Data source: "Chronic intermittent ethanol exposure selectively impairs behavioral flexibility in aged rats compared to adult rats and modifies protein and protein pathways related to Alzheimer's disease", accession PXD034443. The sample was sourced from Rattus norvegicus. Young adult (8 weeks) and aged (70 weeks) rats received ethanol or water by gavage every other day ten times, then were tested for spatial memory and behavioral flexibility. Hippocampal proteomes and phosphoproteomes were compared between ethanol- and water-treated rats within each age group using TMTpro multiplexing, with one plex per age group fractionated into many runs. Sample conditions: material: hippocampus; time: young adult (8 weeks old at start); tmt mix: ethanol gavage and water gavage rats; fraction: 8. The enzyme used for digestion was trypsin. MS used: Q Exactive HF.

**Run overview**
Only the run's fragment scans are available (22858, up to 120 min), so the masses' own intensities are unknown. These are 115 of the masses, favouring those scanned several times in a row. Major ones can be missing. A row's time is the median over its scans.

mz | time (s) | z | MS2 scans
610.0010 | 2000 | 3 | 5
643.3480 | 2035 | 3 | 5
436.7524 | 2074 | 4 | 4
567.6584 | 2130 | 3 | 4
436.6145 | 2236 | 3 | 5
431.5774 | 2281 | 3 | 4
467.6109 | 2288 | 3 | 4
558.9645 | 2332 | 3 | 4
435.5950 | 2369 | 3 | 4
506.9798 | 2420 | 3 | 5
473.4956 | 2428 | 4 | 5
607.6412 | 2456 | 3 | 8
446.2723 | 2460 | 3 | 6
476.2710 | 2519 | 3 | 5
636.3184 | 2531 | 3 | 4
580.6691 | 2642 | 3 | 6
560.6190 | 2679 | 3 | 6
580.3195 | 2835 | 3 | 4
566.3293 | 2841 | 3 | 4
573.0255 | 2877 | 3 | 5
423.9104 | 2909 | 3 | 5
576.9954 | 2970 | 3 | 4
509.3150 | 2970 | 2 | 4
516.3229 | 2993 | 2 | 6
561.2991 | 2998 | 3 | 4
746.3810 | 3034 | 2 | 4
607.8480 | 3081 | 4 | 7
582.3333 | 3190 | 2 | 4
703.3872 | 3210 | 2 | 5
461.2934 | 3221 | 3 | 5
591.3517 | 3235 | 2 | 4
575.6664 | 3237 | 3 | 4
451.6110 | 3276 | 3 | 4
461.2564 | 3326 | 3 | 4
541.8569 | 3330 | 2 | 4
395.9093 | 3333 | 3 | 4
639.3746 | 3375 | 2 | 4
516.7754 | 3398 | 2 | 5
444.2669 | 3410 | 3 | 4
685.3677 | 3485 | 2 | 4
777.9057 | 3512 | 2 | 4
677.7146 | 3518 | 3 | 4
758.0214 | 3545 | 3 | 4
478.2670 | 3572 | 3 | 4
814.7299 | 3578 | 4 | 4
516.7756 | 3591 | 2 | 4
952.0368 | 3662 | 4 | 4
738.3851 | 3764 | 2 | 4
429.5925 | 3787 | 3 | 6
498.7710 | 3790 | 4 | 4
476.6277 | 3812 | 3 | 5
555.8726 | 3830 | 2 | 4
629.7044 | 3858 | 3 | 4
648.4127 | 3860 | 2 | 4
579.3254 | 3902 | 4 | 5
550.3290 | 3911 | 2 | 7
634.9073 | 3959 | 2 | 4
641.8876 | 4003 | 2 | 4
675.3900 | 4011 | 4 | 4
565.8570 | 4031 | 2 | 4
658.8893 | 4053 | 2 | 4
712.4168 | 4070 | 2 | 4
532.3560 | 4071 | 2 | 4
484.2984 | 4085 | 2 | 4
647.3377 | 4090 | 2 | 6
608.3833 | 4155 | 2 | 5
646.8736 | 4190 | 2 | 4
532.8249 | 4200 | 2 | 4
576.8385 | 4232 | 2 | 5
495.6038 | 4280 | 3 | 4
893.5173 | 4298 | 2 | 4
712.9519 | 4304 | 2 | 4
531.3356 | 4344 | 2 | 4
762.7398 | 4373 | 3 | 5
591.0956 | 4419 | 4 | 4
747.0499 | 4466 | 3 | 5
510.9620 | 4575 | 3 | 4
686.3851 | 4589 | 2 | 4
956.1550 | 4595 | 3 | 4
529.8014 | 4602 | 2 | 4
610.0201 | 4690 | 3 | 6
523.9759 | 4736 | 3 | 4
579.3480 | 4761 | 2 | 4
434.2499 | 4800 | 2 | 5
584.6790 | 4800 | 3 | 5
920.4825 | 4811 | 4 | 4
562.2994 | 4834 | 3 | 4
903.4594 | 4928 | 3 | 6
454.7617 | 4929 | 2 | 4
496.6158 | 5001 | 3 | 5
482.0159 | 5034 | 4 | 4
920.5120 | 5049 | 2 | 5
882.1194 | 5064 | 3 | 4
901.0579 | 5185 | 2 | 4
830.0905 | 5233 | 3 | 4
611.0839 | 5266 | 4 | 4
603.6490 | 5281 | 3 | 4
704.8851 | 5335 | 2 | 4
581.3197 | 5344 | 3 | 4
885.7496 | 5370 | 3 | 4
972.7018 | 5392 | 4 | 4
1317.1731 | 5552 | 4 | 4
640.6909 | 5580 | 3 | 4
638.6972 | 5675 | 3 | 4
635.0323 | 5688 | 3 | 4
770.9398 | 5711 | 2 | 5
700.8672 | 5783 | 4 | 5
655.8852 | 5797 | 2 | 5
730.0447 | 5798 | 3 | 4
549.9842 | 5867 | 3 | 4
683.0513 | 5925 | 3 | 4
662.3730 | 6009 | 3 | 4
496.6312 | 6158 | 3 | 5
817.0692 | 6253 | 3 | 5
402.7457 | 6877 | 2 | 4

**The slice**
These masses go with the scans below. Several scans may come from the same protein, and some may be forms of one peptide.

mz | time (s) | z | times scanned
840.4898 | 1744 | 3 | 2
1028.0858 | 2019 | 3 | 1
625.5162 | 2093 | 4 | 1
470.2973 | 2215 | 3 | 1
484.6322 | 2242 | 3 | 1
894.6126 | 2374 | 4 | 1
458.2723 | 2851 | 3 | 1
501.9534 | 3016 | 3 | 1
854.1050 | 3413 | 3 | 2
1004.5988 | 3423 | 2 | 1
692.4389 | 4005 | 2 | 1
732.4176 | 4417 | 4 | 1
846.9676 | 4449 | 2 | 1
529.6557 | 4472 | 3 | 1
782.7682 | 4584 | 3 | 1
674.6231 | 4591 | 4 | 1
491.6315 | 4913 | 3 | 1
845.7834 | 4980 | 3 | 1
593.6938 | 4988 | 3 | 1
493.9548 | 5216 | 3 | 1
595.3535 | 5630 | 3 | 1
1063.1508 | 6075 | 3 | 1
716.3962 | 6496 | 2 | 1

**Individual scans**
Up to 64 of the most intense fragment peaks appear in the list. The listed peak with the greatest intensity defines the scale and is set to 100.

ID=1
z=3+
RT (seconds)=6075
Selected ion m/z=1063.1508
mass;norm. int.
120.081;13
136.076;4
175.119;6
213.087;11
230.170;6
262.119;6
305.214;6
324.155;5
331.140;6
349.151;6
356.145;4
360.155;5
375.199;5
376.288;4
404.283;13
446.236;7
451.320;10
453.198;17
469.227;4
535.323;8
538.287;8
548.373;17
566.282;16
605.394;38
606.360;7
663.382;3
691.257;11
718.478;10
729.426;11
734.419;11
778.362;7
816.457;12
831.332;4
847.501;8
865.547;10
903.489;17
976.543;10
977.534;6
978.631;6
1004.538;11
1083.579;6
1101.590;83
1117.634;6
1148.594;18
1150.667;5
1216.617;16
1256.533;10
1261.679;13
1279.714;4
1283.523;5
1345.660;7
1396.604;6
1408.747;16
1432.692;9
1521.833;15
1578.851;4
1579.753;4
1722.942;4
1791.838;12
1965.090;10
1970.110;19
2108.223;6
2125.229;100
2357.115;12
First choice: FNSFYGDPPEELPDFSEDPTSSGLLAAER [99%]
Source protein: Peripheral plasma membrane protein CASK (Cask, Q62915)
What each peak is:
y1	175.12
y3	375.20
y4	446.24
y7	729.43
y8	816.46
y9	903.49
y10	1004.54
y11	1101.59
y12	1216.62
y13	1345.66
y14	1432.69
y15	1579.75
y17	1791.84
y22	2357.12
b2	262.12
b3	349.15
b7	831.33
b11	1283.52
b12	1396.60
y11-H2O	1083.58
b3-H2O	331.14
internal-PPE	324.16
internal-PEE	356.15
internal-PDF	360.16
internal-PPEE	453.20
internal-PEEL	469.23
internal-PPEEL	566.28
internal-PDFSED	691.26
imm F	120.08
imm Y	136.08

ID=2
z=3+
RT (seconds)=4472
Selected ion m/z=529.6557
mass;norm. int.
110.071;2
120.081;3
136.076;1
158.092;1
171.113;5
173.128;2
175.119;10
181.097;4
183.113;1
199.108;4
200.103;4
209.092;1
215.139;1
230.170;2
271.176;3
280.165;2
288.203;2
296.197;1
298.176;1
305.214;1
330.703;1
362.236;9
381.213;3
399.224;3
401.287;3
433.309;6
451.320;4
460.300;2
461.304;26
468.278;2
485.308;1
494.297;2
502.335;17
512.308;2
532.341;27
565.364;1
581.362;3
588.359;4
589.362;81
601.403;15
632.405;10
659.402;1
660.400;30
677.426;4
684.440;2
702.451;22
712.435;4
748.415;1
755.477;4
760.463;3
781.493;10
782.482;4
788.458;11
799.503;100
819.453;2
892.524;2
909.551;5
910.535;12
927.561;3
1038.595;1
First choice: (+304.21)-GVAGAQPTVTLLR [99%]
Source protein: Prolow-density lipoprotein receptor-related protein 1 (Lrp1, G3V928)
What each peak is:
y1	175.12
y2	288.20
y3	401.29
y4	502.34
y5	601.40
y6	702.45
y7	799.50
y8	927.56
b1	362.24
b2	461.30
b3	532.34
b4	589.36
b5	660.40
b6	788.46
y1-NH3	158.09
y2-NH3	271.18
y4-NH3	485.31
y6-H2O	684.44
y7-H2O	781.49
y7-NH3	782.48
y8-H2O	909.55
y8-NH3	910.54
y10-NH3	1038.60
a2	433.31
a5	632.41
a6	760.46
internal-VA	171.11
internal-PT-H2O	181.10
internal-PT	199.11
internal-AQ	200.10
internal-TL	215.14
internal-PTV-H2O	280.17
internal-PTV	298.18
internal-PTVT	399.22
internal-PTVTL	512.31
whole tag	305.21

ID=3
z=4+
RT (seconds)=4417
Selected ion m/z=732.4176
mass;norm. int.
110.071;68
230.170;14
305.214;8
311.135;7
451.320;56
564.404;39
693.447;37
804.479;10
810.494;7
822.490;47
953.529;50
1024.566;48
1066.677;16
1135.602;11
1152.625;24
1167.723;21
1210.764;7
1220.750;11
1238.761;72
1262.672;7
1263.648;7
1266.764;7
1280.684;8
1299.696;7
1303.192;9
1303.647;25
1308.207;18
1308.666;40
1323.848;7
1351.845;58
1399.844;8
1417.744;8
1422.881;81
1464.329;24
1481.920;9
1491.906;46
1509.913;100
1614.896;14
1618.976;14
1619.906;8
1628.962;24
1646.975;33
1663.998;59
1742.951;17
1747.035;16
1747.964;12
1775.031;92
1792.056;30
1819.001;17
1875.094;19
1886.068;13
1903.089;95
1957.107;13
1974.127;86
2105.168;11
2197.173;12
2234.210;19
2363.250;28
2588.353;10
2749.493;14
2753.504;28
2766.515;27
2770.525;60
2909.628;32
First choice: (+304.21)-SK(+304.21)LETAIASHQQAMEELK(+304.21) [99%]
Source protein: CAP-Gly domain-containing linker protein 1 (Clip1, Q9JK25)
What each peak is:
y1	451.32
y2	564.40
y3	693.45
y4	822.49
y5	953.53
y6	1024.57
y7	1152.63
y8	1280.68
y9	1417.74
b4	1066.68
b5	1167.72
b6	1238.76
b7	1351.85
b8	1422.88
b9	1509.91
b10	1646.98
b11	1775.03
b12	1903.09
b13	1974.13
b14	2105.17
b15	2234.21
b16	2363.25
y4-H2O	804.48
y7-NH3	1135.60
y8-H2O	1262.67
y8-NH3	1263.65
b6-H2O	1220.75
b9-H2O	1491.91
b10-H2O	1628.96
b12-NH3	1886.07
b13-NH3	1957.11
a6	1210.76
a7	1323.85
a9	1481.92
a10	1618.98
a11	1747.04
a12	1875.09
imm H	110.07
whole tag	305.21

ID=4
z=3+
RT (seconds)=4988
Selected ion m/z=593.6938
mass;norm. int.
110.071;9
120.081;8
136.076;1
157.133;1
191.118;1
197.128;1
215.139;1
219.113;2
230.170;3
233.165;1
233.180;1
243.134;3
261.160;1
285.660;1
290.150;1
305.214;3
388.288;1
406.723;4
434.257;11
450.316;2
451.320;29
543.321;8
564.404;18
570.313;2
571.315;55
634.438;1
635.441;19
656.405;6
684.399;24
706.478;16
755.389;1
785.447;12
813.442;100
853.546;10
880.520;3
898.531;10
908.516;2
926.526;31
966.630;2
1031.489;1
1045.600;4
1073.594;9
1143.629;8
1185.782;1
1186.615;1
First choice: (+304.21)-EHLEIFAAIK(+304.21) [99%]
Source protein: ATP-binding cassette, subfamily A (ABC1), member 8a (Abca8a, D3ZCF8)
What each peak is:
y1	451.32
y2	564.40
y3	635.44
y4	706.48
y5	853.55
y6	966.63
b1	434.26
b2	571.32
b3	684.40
b4	813.44
b5	926.53
b6	1073.59
b5-H2O	908.52
a2	543.32
a3	656.41
a4	785.45
a5	898.53
a6	1045.60
internal-FA-CO	191.12
internal-LE-CO	215.14
internal-FA	219.11
internal-IF-CO	233.17
internal-LE	243.13
internal-IF	261.16
internal-FAA	290.15
imm H	110.07
imm F	120.08
whole tag	305.21

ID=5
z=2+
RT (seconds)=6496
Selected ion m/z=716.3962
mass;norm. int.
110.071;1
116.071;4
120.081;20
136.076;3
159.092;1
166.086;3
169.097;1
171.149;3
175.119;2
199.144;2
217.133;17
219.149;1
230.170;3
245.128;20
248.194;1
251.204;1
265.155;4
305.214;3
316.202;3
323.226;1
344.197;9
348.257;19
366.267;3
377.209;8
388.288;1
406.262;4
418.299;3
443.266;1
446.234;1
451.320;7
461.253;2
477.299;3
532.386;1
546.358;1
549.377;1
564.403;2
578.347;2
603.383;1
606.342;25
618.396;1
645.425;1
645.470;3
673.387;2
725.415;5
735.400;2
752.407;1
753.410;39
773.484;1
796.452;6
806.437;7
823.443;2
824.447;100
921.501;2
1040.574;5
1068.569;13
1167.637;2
First choice: (+304.21)-TAEFAPFVVF [99%]
Source protein: a variant or close relative of Peripheral plasma membrane protein CASK (Cask, Q62915)
What each peak is:
y1	166.09
y2	265.16
b1	406.26
b2	477.30
b3	606.34
b4	753.41
b5	824.45
b6	921.50
b7	1068.57
b8	1167.64
b4-H2O	735.40
b5-H2O	806.44
a3	578.35
a4	725.42
a5	796.45
a7	1040.57
internal-AP	169.10
internal-VV-CO	171.15
internal-VV	199.14
internal-PF-CO	217.13
internal-PF	245.13
internal-PFV	344.20
internal-PFVV	443.27
imm F	120.08
whole tag	305.21

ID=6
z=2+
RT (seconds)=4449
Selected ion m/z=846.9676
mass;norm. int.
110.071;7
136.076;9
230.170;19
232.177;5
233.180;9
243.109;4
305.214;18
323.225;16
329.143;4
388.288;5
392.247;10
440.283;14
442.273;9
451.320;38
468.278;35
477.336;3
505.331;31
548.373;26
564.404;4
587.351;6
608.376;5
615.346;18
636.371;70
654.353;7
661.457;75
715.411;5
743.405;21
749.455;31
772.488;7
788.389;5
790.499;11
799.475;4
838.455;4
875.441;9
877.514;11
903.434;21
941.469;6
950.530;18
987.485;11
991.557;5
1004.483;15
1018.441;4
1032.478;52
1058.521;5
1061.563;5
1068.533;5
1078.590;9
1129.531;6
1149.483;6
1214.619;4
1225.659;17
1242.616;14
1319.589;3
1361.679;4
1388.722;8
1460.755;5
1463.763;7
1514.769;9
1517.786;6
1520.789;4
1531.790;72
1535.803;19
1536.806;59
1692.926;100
First choice: (+304.21)-YFQC(+57.02)EPLK(+304.21) [99%]
Source protein: CAP-Gly domain-containing linker protein 1 (Clip1, Q9JK25)
What each peak is:
y1	451.32
y2	564.40
y3	661.46
y4	790.50
y5	950.53
y6	1078.59
y7	1225.66
b1	468.28
b2	615.35
b3	743.41
b4	903.43
b5	1032.48
b6	1129.53
b7	1242.62
y4-H2O	772.49
y6-NH3	1061.56
a1	440.28
a2	587.35
a3	715.41
a4	875.44
a5	1004.48
a7	1214.62
prec-NH3 2+	838.46
prec	1692.93
imm Y	136.08
whole tag	305.21

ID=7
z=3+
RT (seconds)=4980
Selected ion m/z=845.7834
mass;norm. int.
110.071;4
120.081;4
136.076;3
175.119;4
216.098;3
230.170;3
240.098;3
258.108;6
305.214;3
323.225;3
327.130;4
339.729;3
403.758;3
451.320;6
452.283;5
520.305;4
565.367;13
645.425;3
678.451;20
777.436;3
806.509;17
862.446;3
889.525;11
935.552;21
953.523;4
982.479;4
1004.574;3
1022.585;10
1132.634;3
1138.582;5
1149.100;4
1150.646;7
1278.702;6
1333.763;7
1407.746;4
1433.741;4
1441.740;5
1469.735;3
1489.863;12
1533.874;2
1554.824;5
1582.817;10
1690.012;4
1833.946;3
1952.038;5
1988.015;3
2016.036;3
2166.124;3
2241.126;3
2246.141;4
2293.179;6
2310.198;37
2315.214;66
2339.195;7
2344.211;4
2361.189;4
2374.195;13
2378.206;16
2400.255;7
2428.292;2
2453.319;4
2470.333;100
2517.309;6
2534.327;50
First choice: (+304.21)-SQPSYDRPSFLPPGPGLM(+15.99)LR [90%]
Source protein: SH3 and multiple ankyrin repeat domains protein 1 (Shank1, Q9WV48)
What each peak is:
y1	175.12
y9	953.52
y14 2+	777.44
y18	2016.04
b2	520.31
b6	982.48
b7	1138.58
b10	1469.74
b11	1582.82
b14	1833.95
b16	1988.02
y9-CH4SO	889.53
y13-CH4SO	1333.76
y14-CH4SO	1489.86
y18-CH4SO	1952.04
b19-NH3	2344.21
a10	1441.74
a11	1554.82
imm F	120.08
imm Y	136.08
whole tag	305.21

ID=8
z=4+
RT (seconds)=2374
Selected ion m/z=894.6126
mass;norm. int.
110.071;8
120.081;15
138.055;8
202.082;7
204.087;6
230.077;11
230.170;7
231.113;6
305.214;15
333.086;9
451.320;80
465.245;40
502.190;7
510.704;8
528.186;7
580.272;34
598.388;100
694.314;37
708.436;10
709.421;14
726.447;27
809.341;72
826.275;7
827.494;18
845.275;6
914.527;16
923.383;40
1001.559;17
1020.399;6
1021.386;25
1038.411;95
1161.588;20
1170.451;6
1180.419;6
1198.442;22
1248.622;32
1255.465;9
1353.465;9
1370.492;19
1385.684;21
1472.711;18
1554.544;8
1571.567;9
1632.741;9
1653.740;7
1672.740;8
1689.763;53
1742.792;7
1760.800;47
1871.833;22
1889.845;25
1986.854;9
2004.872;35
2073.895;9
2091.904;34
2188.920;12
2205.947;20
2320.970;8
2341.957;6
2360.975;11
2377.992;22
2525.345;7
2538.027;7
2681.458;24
First choice: (+304.21)-C(+57.02)DNDNDC(+57.02)GDNSDEAGC(+57.02)SHSC(+57.02)SSTQFK(+304.21) [99%]
Source protein: Prolow-density lipoprotein receptor-related protein 1 (Lrp1, G3V928)
What each peak is:
y1	451.32
y2	598.39
y3	726.45
y4	827.49
y5	914.53
y6	1001.56
y7	1161.59
y8	1248.62
y9	1385.68
y10	1472.71
y11	1632.74
y12	1689.76
y13	1760.80
y14	1889.85
y15	2004.87
y16	2091.90
y17	2205.95
y18	2320.97
y19	2377.99
y20	2538.03
b1	465.25
b2	580.27
b3	694.31
b4	809.34
b5	923.38
b6	1038.41
b7	1198.44
b8	1255.47
b9	1370.49
b11	1571.57
y3-H2O	708.44
y3-NH3	709.42
y12-NH3	1672.74
y13-H2O	1742.79
y14-H2O	1871.83
y15-H2O	1986.85
y16-H2O	2073.90
y17-NH3	2188.92
y19-NH3	2360.98
b6-H2O	1020.40
b6-NH3	1021.39
b9-NH3	1353.47
b11-NH3	1554.54
a7	1170.45
internal-NS	202.08
internal-DN	230.08
internal-DC(+57.02)G	333.09
imm H	110.07
imm F	120.08
whole tag	305.21

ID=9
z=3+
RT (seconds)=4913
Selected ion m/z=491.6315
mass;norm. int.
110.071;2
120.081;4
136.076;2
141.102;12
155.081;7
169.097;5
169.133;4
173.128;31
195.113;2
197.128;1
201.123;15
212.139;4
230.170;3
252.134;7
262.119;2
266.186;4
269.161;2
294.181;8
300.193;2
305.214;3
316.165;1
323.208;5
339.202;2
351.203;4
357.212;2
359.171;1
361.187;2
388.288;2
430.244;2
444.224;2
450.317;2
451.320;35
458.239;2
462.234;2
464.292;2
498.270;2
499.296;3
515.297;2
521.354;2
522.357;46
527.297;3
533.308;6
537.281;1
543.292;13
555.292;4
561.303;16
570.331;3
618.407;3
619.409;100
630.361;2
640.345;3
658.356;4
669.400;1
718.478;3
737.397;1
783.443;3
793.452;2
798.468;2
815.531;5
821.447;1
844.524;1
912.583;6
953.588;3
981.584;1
First choice: SLVGFGPPVPAK(+304.21) [99%]
Source protein: SRC kinase signaling inhibitor 1 (Srcin1, Q9QXY2)
What each peak is:
y1	451.32
y2	522.36
y3	619.41
y4	718.48
y5	815.53
y6	912.58
b2	201.12
b3	300.19
b4	357.21
b6	561.30
b7	658.36
b4-H2O	339.20
b6-H2O	543.29
b7-H2O	640.35
b8-H2O	737.40
a2	173.13
a6	533.31
a7	630.36
internal-PA-CO	141.10
internal-GP	155.08
internal-PA	169.10
internal-PV-CO	169.13
internal-PP	195.11
internal-PV	197.13
internal-GPP	252.13
internal-GFG	262.12
internal-PPV	294.18
internal-GPPV	351.20
internal-GFGP	359.17
internal-VGFG	361.19
imm F	120.08
whole tag	305.21

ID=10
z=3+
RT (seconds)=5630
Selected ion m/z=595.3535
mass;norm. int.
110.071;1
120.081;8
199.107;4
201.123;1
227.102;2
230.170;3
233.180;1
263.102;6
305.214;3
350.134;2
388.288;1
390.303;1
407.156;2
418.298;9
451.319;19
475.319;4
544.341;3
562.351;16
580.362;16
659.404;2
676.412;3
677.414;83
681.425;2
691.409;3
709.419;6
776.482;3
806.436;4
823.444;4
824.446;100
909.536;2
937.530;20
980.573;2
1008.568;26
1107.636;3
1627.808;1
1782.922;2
First choice: (+304.21)-IGSFDLAVPEK(+304.21) [99%]
Source protein: Alpha-1,3/1,6-mannosyltransferase ALG2 (Alg2, A6KJG8)
What each peak is:
y1	451.32
y2	580.36
y3	677.41
y4	776.48
b1	418.30
b2	475.32
b3	562.35
b4	709.42
b5	824.45
b6	937.53
b7	1008.57
b8	1107.64
y3-H2O	659.40
b3-H2O	544.34
b4-H2O	691.41
b5-H2O	806.44
a1	390.30
a4	681.43
a6	909.54
a7	980.57
internal-PE-CO	199.11
internal-PE	227.10
internal-FD	263.10
internal-SFD	350.13
internal-GSFD	407.16
imm F	120.08
whole tag	305.21

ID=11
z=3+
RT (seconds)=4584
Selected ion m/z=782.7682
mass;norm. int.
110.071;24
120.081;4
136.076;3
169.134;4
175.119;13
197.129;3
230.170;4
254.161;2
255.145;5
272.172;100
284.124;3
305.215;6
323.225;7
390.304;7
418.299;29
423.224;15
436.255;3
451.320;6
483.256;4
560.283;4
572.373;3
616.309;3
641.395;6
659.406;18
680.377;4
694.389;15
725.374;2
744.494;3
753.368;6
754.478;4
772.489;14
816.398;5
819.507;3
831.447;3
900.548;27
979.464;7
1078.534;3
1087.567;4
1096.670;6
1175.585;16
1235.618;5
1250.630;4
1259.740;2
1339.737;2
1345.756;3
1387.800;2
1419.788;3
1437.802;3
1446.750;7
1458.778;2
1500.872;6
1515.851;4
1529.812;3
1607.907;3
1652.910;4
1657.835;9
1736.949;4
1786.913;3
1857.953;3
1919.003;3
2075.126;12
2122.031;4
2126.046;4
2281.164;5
First choice: (+304.21)-LPGSIQPVYGAQHPPLDPR [99%]
Source protein: TBC domain-containing protein (Tbc1d22b, A6JJV3)
What each peak is:
y1	175.12
y2	272.17
y6	694.39
y7	831.45
y10	1087.57
y11	1250.63
y13	1446.75
b1	418.30
b3	572.37
b4	659.41
b5	772.49
b6	900.55
b8	1096.67
b9	1259.74
b11	1387.80
b12	1515.85
b13	1652.91
b17	2075.13
y2-H2O	254.16
y2-NH3	255.15
y4-NH3	483.26
b4-H2O	641.40
b5-H2O	754.48
a1	390.30
a5	744.49
internal-PV-CO	169.13
internal-PV	197.13
internal-PPLD	423.22
internal-PVYGAQ	616.31
imm H	110.07
imm Y	136.08
whole tag	305.22

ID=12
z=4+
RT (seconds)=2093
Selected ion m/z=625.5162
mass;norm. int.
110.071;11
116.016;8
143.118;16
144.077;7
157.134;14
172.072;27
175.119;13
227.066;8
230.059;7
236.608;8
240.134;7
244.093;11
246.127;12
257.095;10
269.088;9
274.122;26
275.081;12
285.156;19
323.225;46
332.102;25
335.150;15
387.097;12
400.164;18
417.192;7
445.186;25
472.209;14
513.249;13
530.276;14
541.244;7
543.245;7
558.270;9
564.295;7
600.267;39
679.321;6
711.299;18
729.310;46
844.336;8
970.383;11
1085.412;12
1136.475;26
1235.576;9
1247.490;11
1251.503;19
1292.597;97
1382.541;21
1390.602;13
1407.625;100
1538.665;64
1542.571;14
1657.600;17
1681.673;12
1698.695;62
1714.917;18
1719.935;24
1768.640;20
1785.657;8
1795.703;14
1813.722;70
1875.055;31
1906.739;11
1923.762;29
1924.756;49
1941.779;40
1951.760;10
First choice: (+304.21)-LC(+57.02)NGIQDC(+57.02)MDGSDEGAHC(+57.02)R [90%]
Source protein: Prolow-density lipoprotein receptor-related protein 1 (Lrp1, G3V928)
What each peak is:
y1	175.12
y2	335.15
y3	472.21
y3 2+	236.61
y4	543.25
y5	600.27
y6	729.31
y7	844.34
y6-H2O	711.30
y9-H2O	970.38
y10-H2O	1085.41
imm H	110.07

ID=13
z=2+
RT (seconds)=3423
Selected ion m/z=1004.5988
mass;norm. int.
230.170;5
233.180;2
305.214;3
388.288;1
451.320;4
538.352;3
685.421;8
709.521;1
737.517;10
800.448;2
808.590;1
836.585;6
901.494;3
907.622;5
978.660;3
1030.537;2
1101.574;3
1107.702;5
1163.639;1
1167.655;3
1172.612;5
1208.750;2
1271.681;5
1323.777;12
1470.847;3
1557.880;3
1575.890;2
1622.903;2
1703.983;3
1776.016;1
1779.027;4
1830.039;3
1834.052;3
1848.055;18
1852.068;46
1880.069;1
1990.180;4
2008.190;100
First choice: (+304.21)-K(+304.21)VAAETDFSK(+304.21) [99%]
Source protein: SRC kinase signaling inhibitor 1 (Srcin1, Q9QXY2)
What each peak is:
y1	451.32
y2	538.35
y3	685.42
y4	800.45
y5	901.49
y6	1030.54
y7	1101.57
y8	1172.61
y9	1271.68
b1	737.52
b2	836.59
b3	907.62
b4	978.66
b5	1107.70
b6	1208.75
b7	1323.78
b8	1470.85
b9	1557.88
a1	709.52
a2	808.59
prec	2008.19
whole tag	305.21

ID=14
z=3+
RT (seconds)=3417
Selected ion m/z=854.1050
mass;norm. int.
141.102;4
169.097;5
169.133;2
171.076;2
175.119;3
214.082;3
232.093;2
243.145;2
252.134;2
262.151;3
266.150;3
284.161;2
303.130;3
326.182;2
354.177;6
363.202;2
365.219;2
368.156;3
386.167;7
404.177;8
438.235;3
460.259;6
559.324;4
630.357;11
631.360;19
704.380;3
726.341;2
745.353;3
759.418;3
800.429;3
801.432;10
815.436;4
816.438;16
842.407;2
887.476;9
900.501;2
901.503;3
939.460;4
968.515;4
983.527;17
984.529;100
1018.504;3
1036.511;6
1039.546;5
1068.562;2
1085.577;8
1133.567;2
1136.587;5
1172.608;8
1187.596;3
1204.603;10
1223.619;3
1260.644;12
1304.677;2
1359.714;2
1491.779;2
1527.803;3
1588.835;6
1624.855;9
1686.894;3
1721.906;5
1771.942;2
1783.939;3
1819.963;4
First choice: SSGATPVSGPPPPAVSSTPAGQPTAVSR [90%]
Source protein: SRC kinase signaling inhibitor 1 (Srcin1, Q9QXY2)
What each peak is:
y1	175.12
y2	262.15
y6	630.36
y8	815.44
y10	983.53
b3	232.09
b4	303.13
b5	404.18
b3-H2O	214.08
b5-H2O	386.17
b9-H2O	726.34

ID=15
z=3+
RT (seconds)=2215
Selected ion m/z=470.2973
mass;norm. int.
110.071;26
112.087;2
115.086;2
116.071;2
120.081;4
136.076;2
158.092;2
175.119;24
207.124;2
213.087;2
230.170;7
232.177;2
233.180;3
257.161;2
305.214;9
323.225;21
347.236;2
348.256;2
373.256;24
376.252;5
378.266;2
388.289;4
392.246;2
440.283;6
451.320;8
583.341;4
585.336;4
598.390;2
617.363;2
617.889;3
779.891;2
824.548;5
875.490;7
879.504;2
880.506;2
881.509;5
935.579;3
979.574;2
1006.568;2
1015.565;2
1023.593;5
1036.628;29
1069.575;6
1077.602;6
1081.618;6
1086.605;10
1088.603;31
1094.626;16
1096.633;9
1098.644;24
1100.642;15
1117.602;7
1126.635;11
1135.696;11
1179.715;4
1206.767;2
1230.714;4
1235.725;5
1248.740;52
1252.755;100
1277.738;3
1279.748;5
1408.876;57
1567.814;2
First choice: (+304.21)-SK(+304.21)PDVVR [99%]
Source protein: Protein broad-minded (rCG_21950, A6K4A5)
What each peak is:
y1	175.12
y3	373.26
y5	585.34
b1	392.25
b2	824.55
b4	1036.63
b5	1135.70
b6 2+	617.89
y1-NH3	158.09
y2-NH3	257.16
prec	1408.88
imm R-NH3	112.09
whole tag	305.21

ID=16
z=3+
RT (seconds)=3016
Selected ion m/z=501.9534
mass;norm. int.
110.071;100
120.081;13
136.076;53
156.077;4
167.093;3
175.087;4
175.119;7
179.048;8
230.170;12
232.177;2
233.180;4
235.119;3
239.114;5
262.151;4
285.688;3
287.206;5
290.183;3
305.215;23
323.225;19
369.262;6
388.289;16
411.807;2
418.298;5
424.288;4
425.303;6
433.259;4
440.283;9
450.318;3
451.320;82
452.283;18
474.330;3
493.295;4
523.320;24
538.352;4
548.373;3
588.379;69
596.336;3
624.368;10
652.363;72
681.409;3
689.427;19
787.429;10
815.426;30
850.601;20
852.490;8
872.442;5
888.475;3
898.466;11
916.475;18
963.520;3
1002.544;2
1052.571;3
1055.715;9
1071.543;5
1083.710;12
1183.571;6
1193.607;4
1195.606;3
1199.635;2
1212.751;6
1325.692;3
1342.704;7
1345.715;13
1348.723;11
First choice: (+304.21)-FAEYTHK(+304.21) [99%]
Source protein: Maspardin (Spg21, Q5XIC4)
What each peak is:
y1	451.32
y2	588.38
y3	689.43
y4	852.49
y6	1052.57
b1	452.28
b2	523.32
b3	652.36
b4	815.43
b5	916.48
y5-H2O	963.52
b5-H2O	898.47
a1	424.29
a3	624.37
a4	787.43
a5	888.48
internal-TH	239.11
imm H	110.07
imm F	120.08
imm Y	136.08
whole tag	305.22

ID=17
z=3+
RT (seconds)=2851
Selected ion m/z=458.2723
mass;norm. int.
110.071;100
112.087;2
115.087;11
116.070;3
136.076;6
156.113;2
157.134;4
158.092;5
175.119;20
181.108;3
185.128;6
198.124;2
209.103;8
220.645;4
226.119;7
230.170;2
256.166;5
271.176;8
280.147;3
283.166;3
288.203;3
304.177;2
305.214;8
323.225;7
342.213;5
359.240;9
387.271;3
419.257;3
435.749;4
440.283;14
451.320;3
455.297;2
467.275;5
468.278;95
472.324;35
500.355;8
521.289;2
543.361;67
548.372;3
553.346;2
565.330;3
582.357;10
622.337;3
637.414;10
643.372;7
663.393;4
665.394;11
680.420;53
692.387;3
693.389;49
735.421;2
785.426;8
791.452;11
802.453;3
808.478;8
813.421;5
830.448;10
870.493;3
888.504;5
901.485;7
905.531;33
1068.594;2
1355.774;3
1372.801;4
First choice: (+304.21)-YPQHALALR [99%]
Source protein: SRC kinase signaling inhibitor 1 (Srcin1, Q9QXY2)
What each peak is:
y1	175.12
y2	288.20
y3	359.24
y4	472.32
y5	543.36
y6	680.42
y7	808.48
y8	905.53
b1	468.28
b2	565.33
b3	693.39
b4	830.45
b5	901.49
y1-NH3	158.09
y2-NH3	271.18
y3-NH3	342.21
y4-NH3	455.30
y6-NH3	663.39
y7-NH3	791.45
y8-NH3	888.50
b4-NH3	813.42
a1	440.28
a3	665.39
a4	802.45
prec	1372.80
internal-AL-CO	157.13
internal-HA-CO	181.11
internal-AL	185.13
internal-PQ-CO	198.12
internal-HA	209.10
internal-PQ	226.12
internal-ALA	256.17
imm H	110.07
imm R-NH3	112.09
imm Y	136.08
whole tag	305.21

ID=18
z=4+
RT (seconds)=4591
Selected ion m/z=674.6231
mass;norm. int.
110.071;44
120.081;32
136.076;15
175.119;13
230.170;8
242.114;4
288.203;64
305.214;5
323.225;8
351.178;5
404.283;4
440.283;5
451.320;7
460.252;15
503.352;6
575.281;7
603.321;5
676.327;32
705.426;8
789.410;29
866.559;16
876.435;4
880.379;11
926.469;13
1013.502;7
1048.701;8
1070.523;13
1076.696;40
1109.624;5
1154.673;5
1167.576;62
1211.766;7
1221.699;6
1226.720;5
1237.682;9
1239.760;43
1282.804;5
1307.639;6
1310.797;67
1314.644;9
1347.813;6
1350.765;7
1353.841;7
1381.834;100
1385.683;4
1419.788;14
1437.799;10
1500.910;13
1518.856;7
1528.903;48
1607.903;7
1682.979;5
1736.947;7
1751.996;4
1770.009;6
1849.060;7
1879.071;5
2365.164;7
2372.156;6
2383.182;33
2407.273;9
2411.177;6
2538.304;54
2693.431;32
First choice: (+304.21)-K(+304.21)EPLYAAFPGSHLTN(+0.98)GDLR [99%]
Source protein: SRC kinase signaling inhibitor 1 (Srcin1, Q9QXY2)
What each peak is:
y1	175.12
y2	288.20
y4	460.25
y5	575.28
y6	676.33
y7	789.41
y8	926.47
y9	1013.50
y10	1070.52
y11	1167.58
y12	1314.64
y13	1385.68
b2	866.56
b4	1076.70
b5	1239.76
b6	1310.80
b7	1381.83
b8	1528.90
b10	1682.98
b11	1770.01
b11-H2O	1752.00
a4	1048.70
a5	1211.77
a6	1282.80
a7	1353.84
a8	1500.91
internal-PGS	242.11
imm H	110.07
imm F	120.08
imm Y	136.08
whole tag	305.21

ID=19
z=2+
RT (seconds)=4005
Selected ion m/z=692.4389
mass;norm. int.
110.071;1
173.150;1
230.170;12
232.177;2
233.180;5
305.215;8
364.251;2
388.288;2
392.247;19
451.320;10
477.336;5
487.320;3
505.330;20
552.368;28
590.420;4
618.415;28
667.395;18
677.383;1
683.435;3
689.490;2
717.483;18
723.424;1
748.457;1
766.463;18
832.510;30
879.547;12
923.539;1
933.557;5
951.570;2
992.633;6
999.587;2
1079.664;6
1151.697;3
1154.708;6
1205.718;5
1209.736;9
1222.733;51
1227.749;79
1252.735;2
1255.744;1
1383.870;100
First choice: (+304.21)-SIIVDTK(+304.21) [99%]
Source protein: Prolow-density lipoprotein receptor-related protein 1 (Lrp1, G3V928)
What each peak is:
y1	451.32
y2	552.37
y3	667.40
y4	766.46
y5	879.55
y6	992.63
b1	392.25
b2	505.33
b3	618.42
b4	717.48
b5	832.51
b6	933.56
y4-H2O	748.46
b2-H2O	487.32
a1	364.25
a2	477.34
a3	590.42
a4	689.49
prec-H2O 2+	683.44
prec	1383.87
whole tag	305.22

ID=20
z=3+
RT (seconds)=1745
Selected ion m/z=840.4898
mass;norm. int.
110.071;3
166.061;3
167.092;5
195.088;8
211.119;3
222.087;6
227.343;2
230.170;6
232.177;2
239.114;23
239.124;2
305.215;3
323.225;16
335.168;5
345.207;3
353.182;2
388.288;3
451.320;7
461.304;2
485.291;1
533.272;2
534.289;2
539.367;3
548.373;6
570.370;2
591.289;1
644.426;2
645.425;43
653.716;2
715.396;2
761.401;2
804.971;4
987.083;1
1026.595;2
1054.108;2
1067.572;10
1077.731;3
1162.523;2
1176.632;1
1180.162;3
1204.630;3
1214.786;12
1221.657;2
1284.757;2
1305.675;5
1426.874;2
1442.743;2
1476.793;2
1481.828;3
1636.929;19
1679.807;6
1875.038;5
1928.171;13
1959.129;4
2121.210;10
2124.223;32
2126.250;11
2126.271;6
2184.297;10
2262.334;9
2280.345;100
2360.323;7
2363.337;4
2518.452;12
First choice: (+304.21)-THPGPTPTPDHK(+304.21)PPK(+304.21) [90%]
Source protein: SRC kinase signaling inhibitor 1 (Srcin1, Q9QXY2)
What each peak is:
y1	451.32
y2	548.37
y3	645.43
y4	1077.73
y4 2+	539.37
y5	1214.79
y7	1426.87
b10	1305.68
b11	1442.74
b12	1875.04
y13-H2O	1959.13
imm H	110.07
whole tag	305.22

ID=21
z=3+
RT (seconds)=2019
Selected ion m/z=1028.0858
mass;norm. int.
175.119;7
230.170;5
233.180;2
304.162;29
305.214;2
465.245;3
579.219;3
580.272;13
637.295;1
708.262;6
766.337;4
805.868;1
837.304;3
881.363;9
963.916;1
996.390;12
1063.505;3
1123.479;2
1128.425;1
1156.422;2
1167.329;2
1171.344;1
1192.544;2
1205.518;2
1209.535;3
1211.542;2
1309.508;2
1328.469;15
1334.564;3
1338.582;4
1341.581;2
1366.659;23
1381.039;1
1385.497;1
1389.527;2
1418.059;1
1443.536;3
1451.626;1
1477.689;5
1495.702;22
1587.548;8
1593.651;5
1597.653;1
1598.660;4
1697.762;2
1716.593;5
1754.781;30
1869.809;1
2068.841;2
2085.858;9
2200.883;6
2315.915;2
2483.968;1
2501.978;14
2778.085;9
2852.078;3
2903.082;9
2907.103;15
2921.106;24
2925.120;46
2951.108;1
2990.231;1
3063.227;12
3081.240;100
First choice: (+304.21)-C(+57.02)DGEDDC(+57.02)GDGSDEPK(+304.21)EEC(+57.02)DER [99%]
Source protein: Prolow-density lipoprotein receptor-related protein 1 (Lrp1, G3V928)
What each peak is:
y1	175.12
y2	304.16
y4	579.22
y5	708.26
y6	837.30
y8	1366.66
y9	1495.70
y10 2+	805.87
y11	1697.76
y12	1754.78
y13	1869.81
y14 2+	963.92
y20 2+	1309.51
b1	465.25
b2	580.27
b3	637.30
b4	766.34
b5	881.36
b6	996.39
b7	1156.42
b9	1328.47
b10	1385.50
b12	1587.55
b13	1716.59
b15 2+	1123.48
y9-H2O	1477.69
y15-H2O	2068.84
b19-H2O 2+	1381.04
a7	1128.43
internal-PK(+304.21)EEC(+57.02)D	1063.51
whole tag	305.21

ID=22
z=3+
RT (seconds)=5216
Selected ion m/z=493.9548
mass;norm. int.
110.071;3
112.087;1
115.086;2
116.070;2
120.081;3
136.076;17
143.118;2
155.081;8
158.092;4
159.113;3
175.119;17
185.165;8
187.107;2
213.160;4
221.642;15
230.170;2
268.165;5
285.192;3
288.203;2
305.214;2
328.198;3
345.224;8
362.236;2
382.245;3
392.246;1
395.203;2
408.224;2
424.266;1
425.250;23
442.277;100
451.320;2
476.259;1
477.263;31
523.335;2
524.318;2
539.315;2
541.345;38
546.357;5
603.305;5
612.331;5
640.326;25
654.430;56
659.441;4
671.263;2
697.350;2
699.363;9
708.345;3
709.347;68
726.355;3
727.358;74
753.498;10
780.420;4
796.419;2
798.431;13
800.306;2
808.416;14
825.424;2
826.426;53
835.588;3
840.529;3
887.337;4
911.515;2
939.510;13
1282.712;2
First choice: (+304.21)-GDYSVLVPGLR [99%]
Source protein: Prolow-density lipoprotein receptor-related protein 1 (Lrp1, G3V928)
What each peak is:
y1	175.12
y2	288.20
y3	345.22
y4	442.28
y4 2+	221.64
y5	541.35
y6	654.43
y7	753.50
y8	840.53
b1	362.24
b2	477.26
b3	640.33
b4	727.36
b5	826.43
b6	939.51
y1-NH3	158.09
y3-NH3	328.20
y4-H2O	424.27
y4-NH3	425.25
y5-NH3	524.32
b4-H2O	709.35
b5-H2O	808.42
a3	612.33
a4	699.36
a5	798.43
a6	911.52
internal-PG	155.08
internal-SV-CO	159.11
internal-VL-CO	185.17
internal-SV	187.11
internal-VL	213.16
internal-PGL	268.17
imm R-NH3	112.09
imm Y	136.08
whole tag	305.21

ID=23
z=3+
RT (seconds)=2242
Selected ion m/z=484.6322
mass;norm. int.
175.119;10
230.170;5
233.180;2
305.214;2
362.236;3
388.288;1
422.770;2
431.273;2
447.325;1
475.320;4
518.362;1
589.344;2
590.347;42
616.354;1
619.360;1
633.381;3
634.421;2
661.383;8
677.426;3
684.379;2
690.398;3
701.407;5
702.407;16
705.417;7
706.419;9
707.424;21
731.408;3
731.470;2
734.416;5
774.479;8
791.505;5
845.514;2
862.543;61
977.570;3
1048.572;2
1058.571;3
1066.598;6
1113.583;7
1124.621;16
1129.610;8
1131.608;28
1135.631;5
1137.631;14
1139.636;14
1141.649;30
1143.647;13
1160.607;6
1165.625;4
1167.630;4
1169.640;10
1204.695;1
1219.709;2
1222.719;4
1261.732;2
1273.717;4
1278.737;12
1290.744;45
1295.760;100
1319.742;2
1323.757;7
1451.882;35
First choice: (+304.21)-GLDAPSK(+304.21)R [99%]
Source protein: SRC kinase signaling inhibitor 1 (Srcin1, Q9QXY2)
What each peak is:
y1	175.12
y4	791.51
y5	862.54
y6	977.57
b1	362.24
b2	475.32
b3	590.35
b4	661.38
y3-NH3	677.43
y4-NH3	774.48
y5-NH3	845.51
y5-H2O 2+	422.77
a2	447.33
prec	1451.88
whole tag	305.21

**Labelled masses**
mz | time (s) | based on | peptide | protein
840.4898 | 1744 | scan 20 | (+304.21)-THPGPTPTPDHK(+304.21)PPK(+304.21) | Srcin1
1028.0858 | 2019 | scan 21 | (+304.21)-C(+57.02)DGEDDC(+57.02)GDGSDEPK(+304.21)EEC(+57.02)DER | Lrp1
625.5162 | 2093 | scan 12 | (+304.21)-LC(+57.02)NGIQDC(+57.02)MDGSDEGAHC(+57.02)R | Lrp1
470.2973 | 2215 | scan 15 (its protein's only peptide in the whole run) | (+304.21)-SK(+304.21)PDVVR | Protein broad-minded (A6K4A5) (rests on one peptide)
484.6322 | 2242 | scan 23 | (+304.21)-GLDAPSK(+304.21)R | Srcin1
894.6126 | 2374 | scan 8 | (+304.21)-C(+57.02)DNDNDC(+57.02)GDNSDEAGC(+57.02)SHSC(+57.02)SSTQFK(+304.21) | Lrp1
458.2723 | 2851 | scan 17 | (+304.21)-YPQHALALR | Srcin1
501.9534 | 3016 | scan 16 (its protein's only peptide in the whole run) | (+304.21)-FAEYTHK(+304.21) | Spg21 (rests on one peptide)
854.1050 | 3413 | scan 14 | SSGATPVSGPPPPAVSSTPAGQPTAVSR | Srcin1
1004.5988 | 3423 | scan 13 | (+304.21)-K(+304.21)VAAETDFSK(+304.21) | Srcin1
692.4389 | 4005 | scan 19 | (+304.21)-SIIVDTK(+304.21) | Lrp1
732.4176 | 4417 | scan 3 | (+304.21)-SK(+304.21)LETAIASHQQAMEELK(+304.21) | Clip1
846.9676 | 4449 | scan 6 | (+304.21)-YFQC(+57.02)EPLK(+304.21) | Clip1
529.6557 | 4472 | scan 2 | (+304.21)-GVAGAQPTVTLLR | Lrp1
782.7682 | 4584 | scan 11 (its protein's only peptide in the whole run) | (+304.21)-LPGSIQPVYGAQHPPLDPR | Tbc1d22b (rests on one peptide)
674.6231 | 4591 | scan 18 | (+304.21)-K(+304.21)EPLYAAFPGSHLTN(+0.98)GDLR | Srcin1
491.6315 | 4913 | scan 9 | SLVGFGPPVPAK(+304.21) | Srcin1
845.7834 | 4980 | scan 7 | (+304.21)-SQPSYDRPSFLPPGPGLM(+15.99)LR | Shank1
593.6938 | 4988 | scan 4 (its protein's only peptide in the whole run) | (+304.21)-EHLEIFAAIK(+304.21) | Abca8a (rests on one peptide)
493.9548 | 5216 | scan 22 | (+304.21)-GDYSVLVPGLR | Lrp1
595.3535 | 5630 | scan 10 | (+304.21)-IGSFDLAVPEK(+304.21) | Alg2
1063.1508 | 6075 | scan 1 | FNSFYGDPPEELPDFSEDPTSSGLLAAER | Cask
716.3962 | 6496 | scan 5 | (+304.21)-TAEFAPFVVF | a variant or close relative of Cask

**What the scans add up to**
- Scans 1 and 5: 2 peptides of Peripheral plasma membrane protein CASK (Cask, Q62915) or of its close relatives.
- Scans 2, 8, 12, 19, 21 and 22: 6 peptides of Prolow-density lipoprotein receptor-related protein 1 (Lrp1, G3V928). These scans cover residues 92-110, 772-784, 997-1022, 1288-1298, 3182-3188 and 3515-3535 of its 4545 residues.
- Scans 3 and 6: 2 peptides of CAP-Gly domain-containing linker protein 1 (Clip1, Q9JK25). These scans cover residues 108-115 and 613-630 of its 1320 residues.
- Scans 9, 13, 14, 17, 18, 20 and 23: 7 peptides of SRC kinase signaling inhibitor 1 (Srcin1, Q9QXY2). These scans cover residues 125-133, 295-313, 584-595, 654-681, 881-890, 927-934 and 988-1002 of its 1197 residues.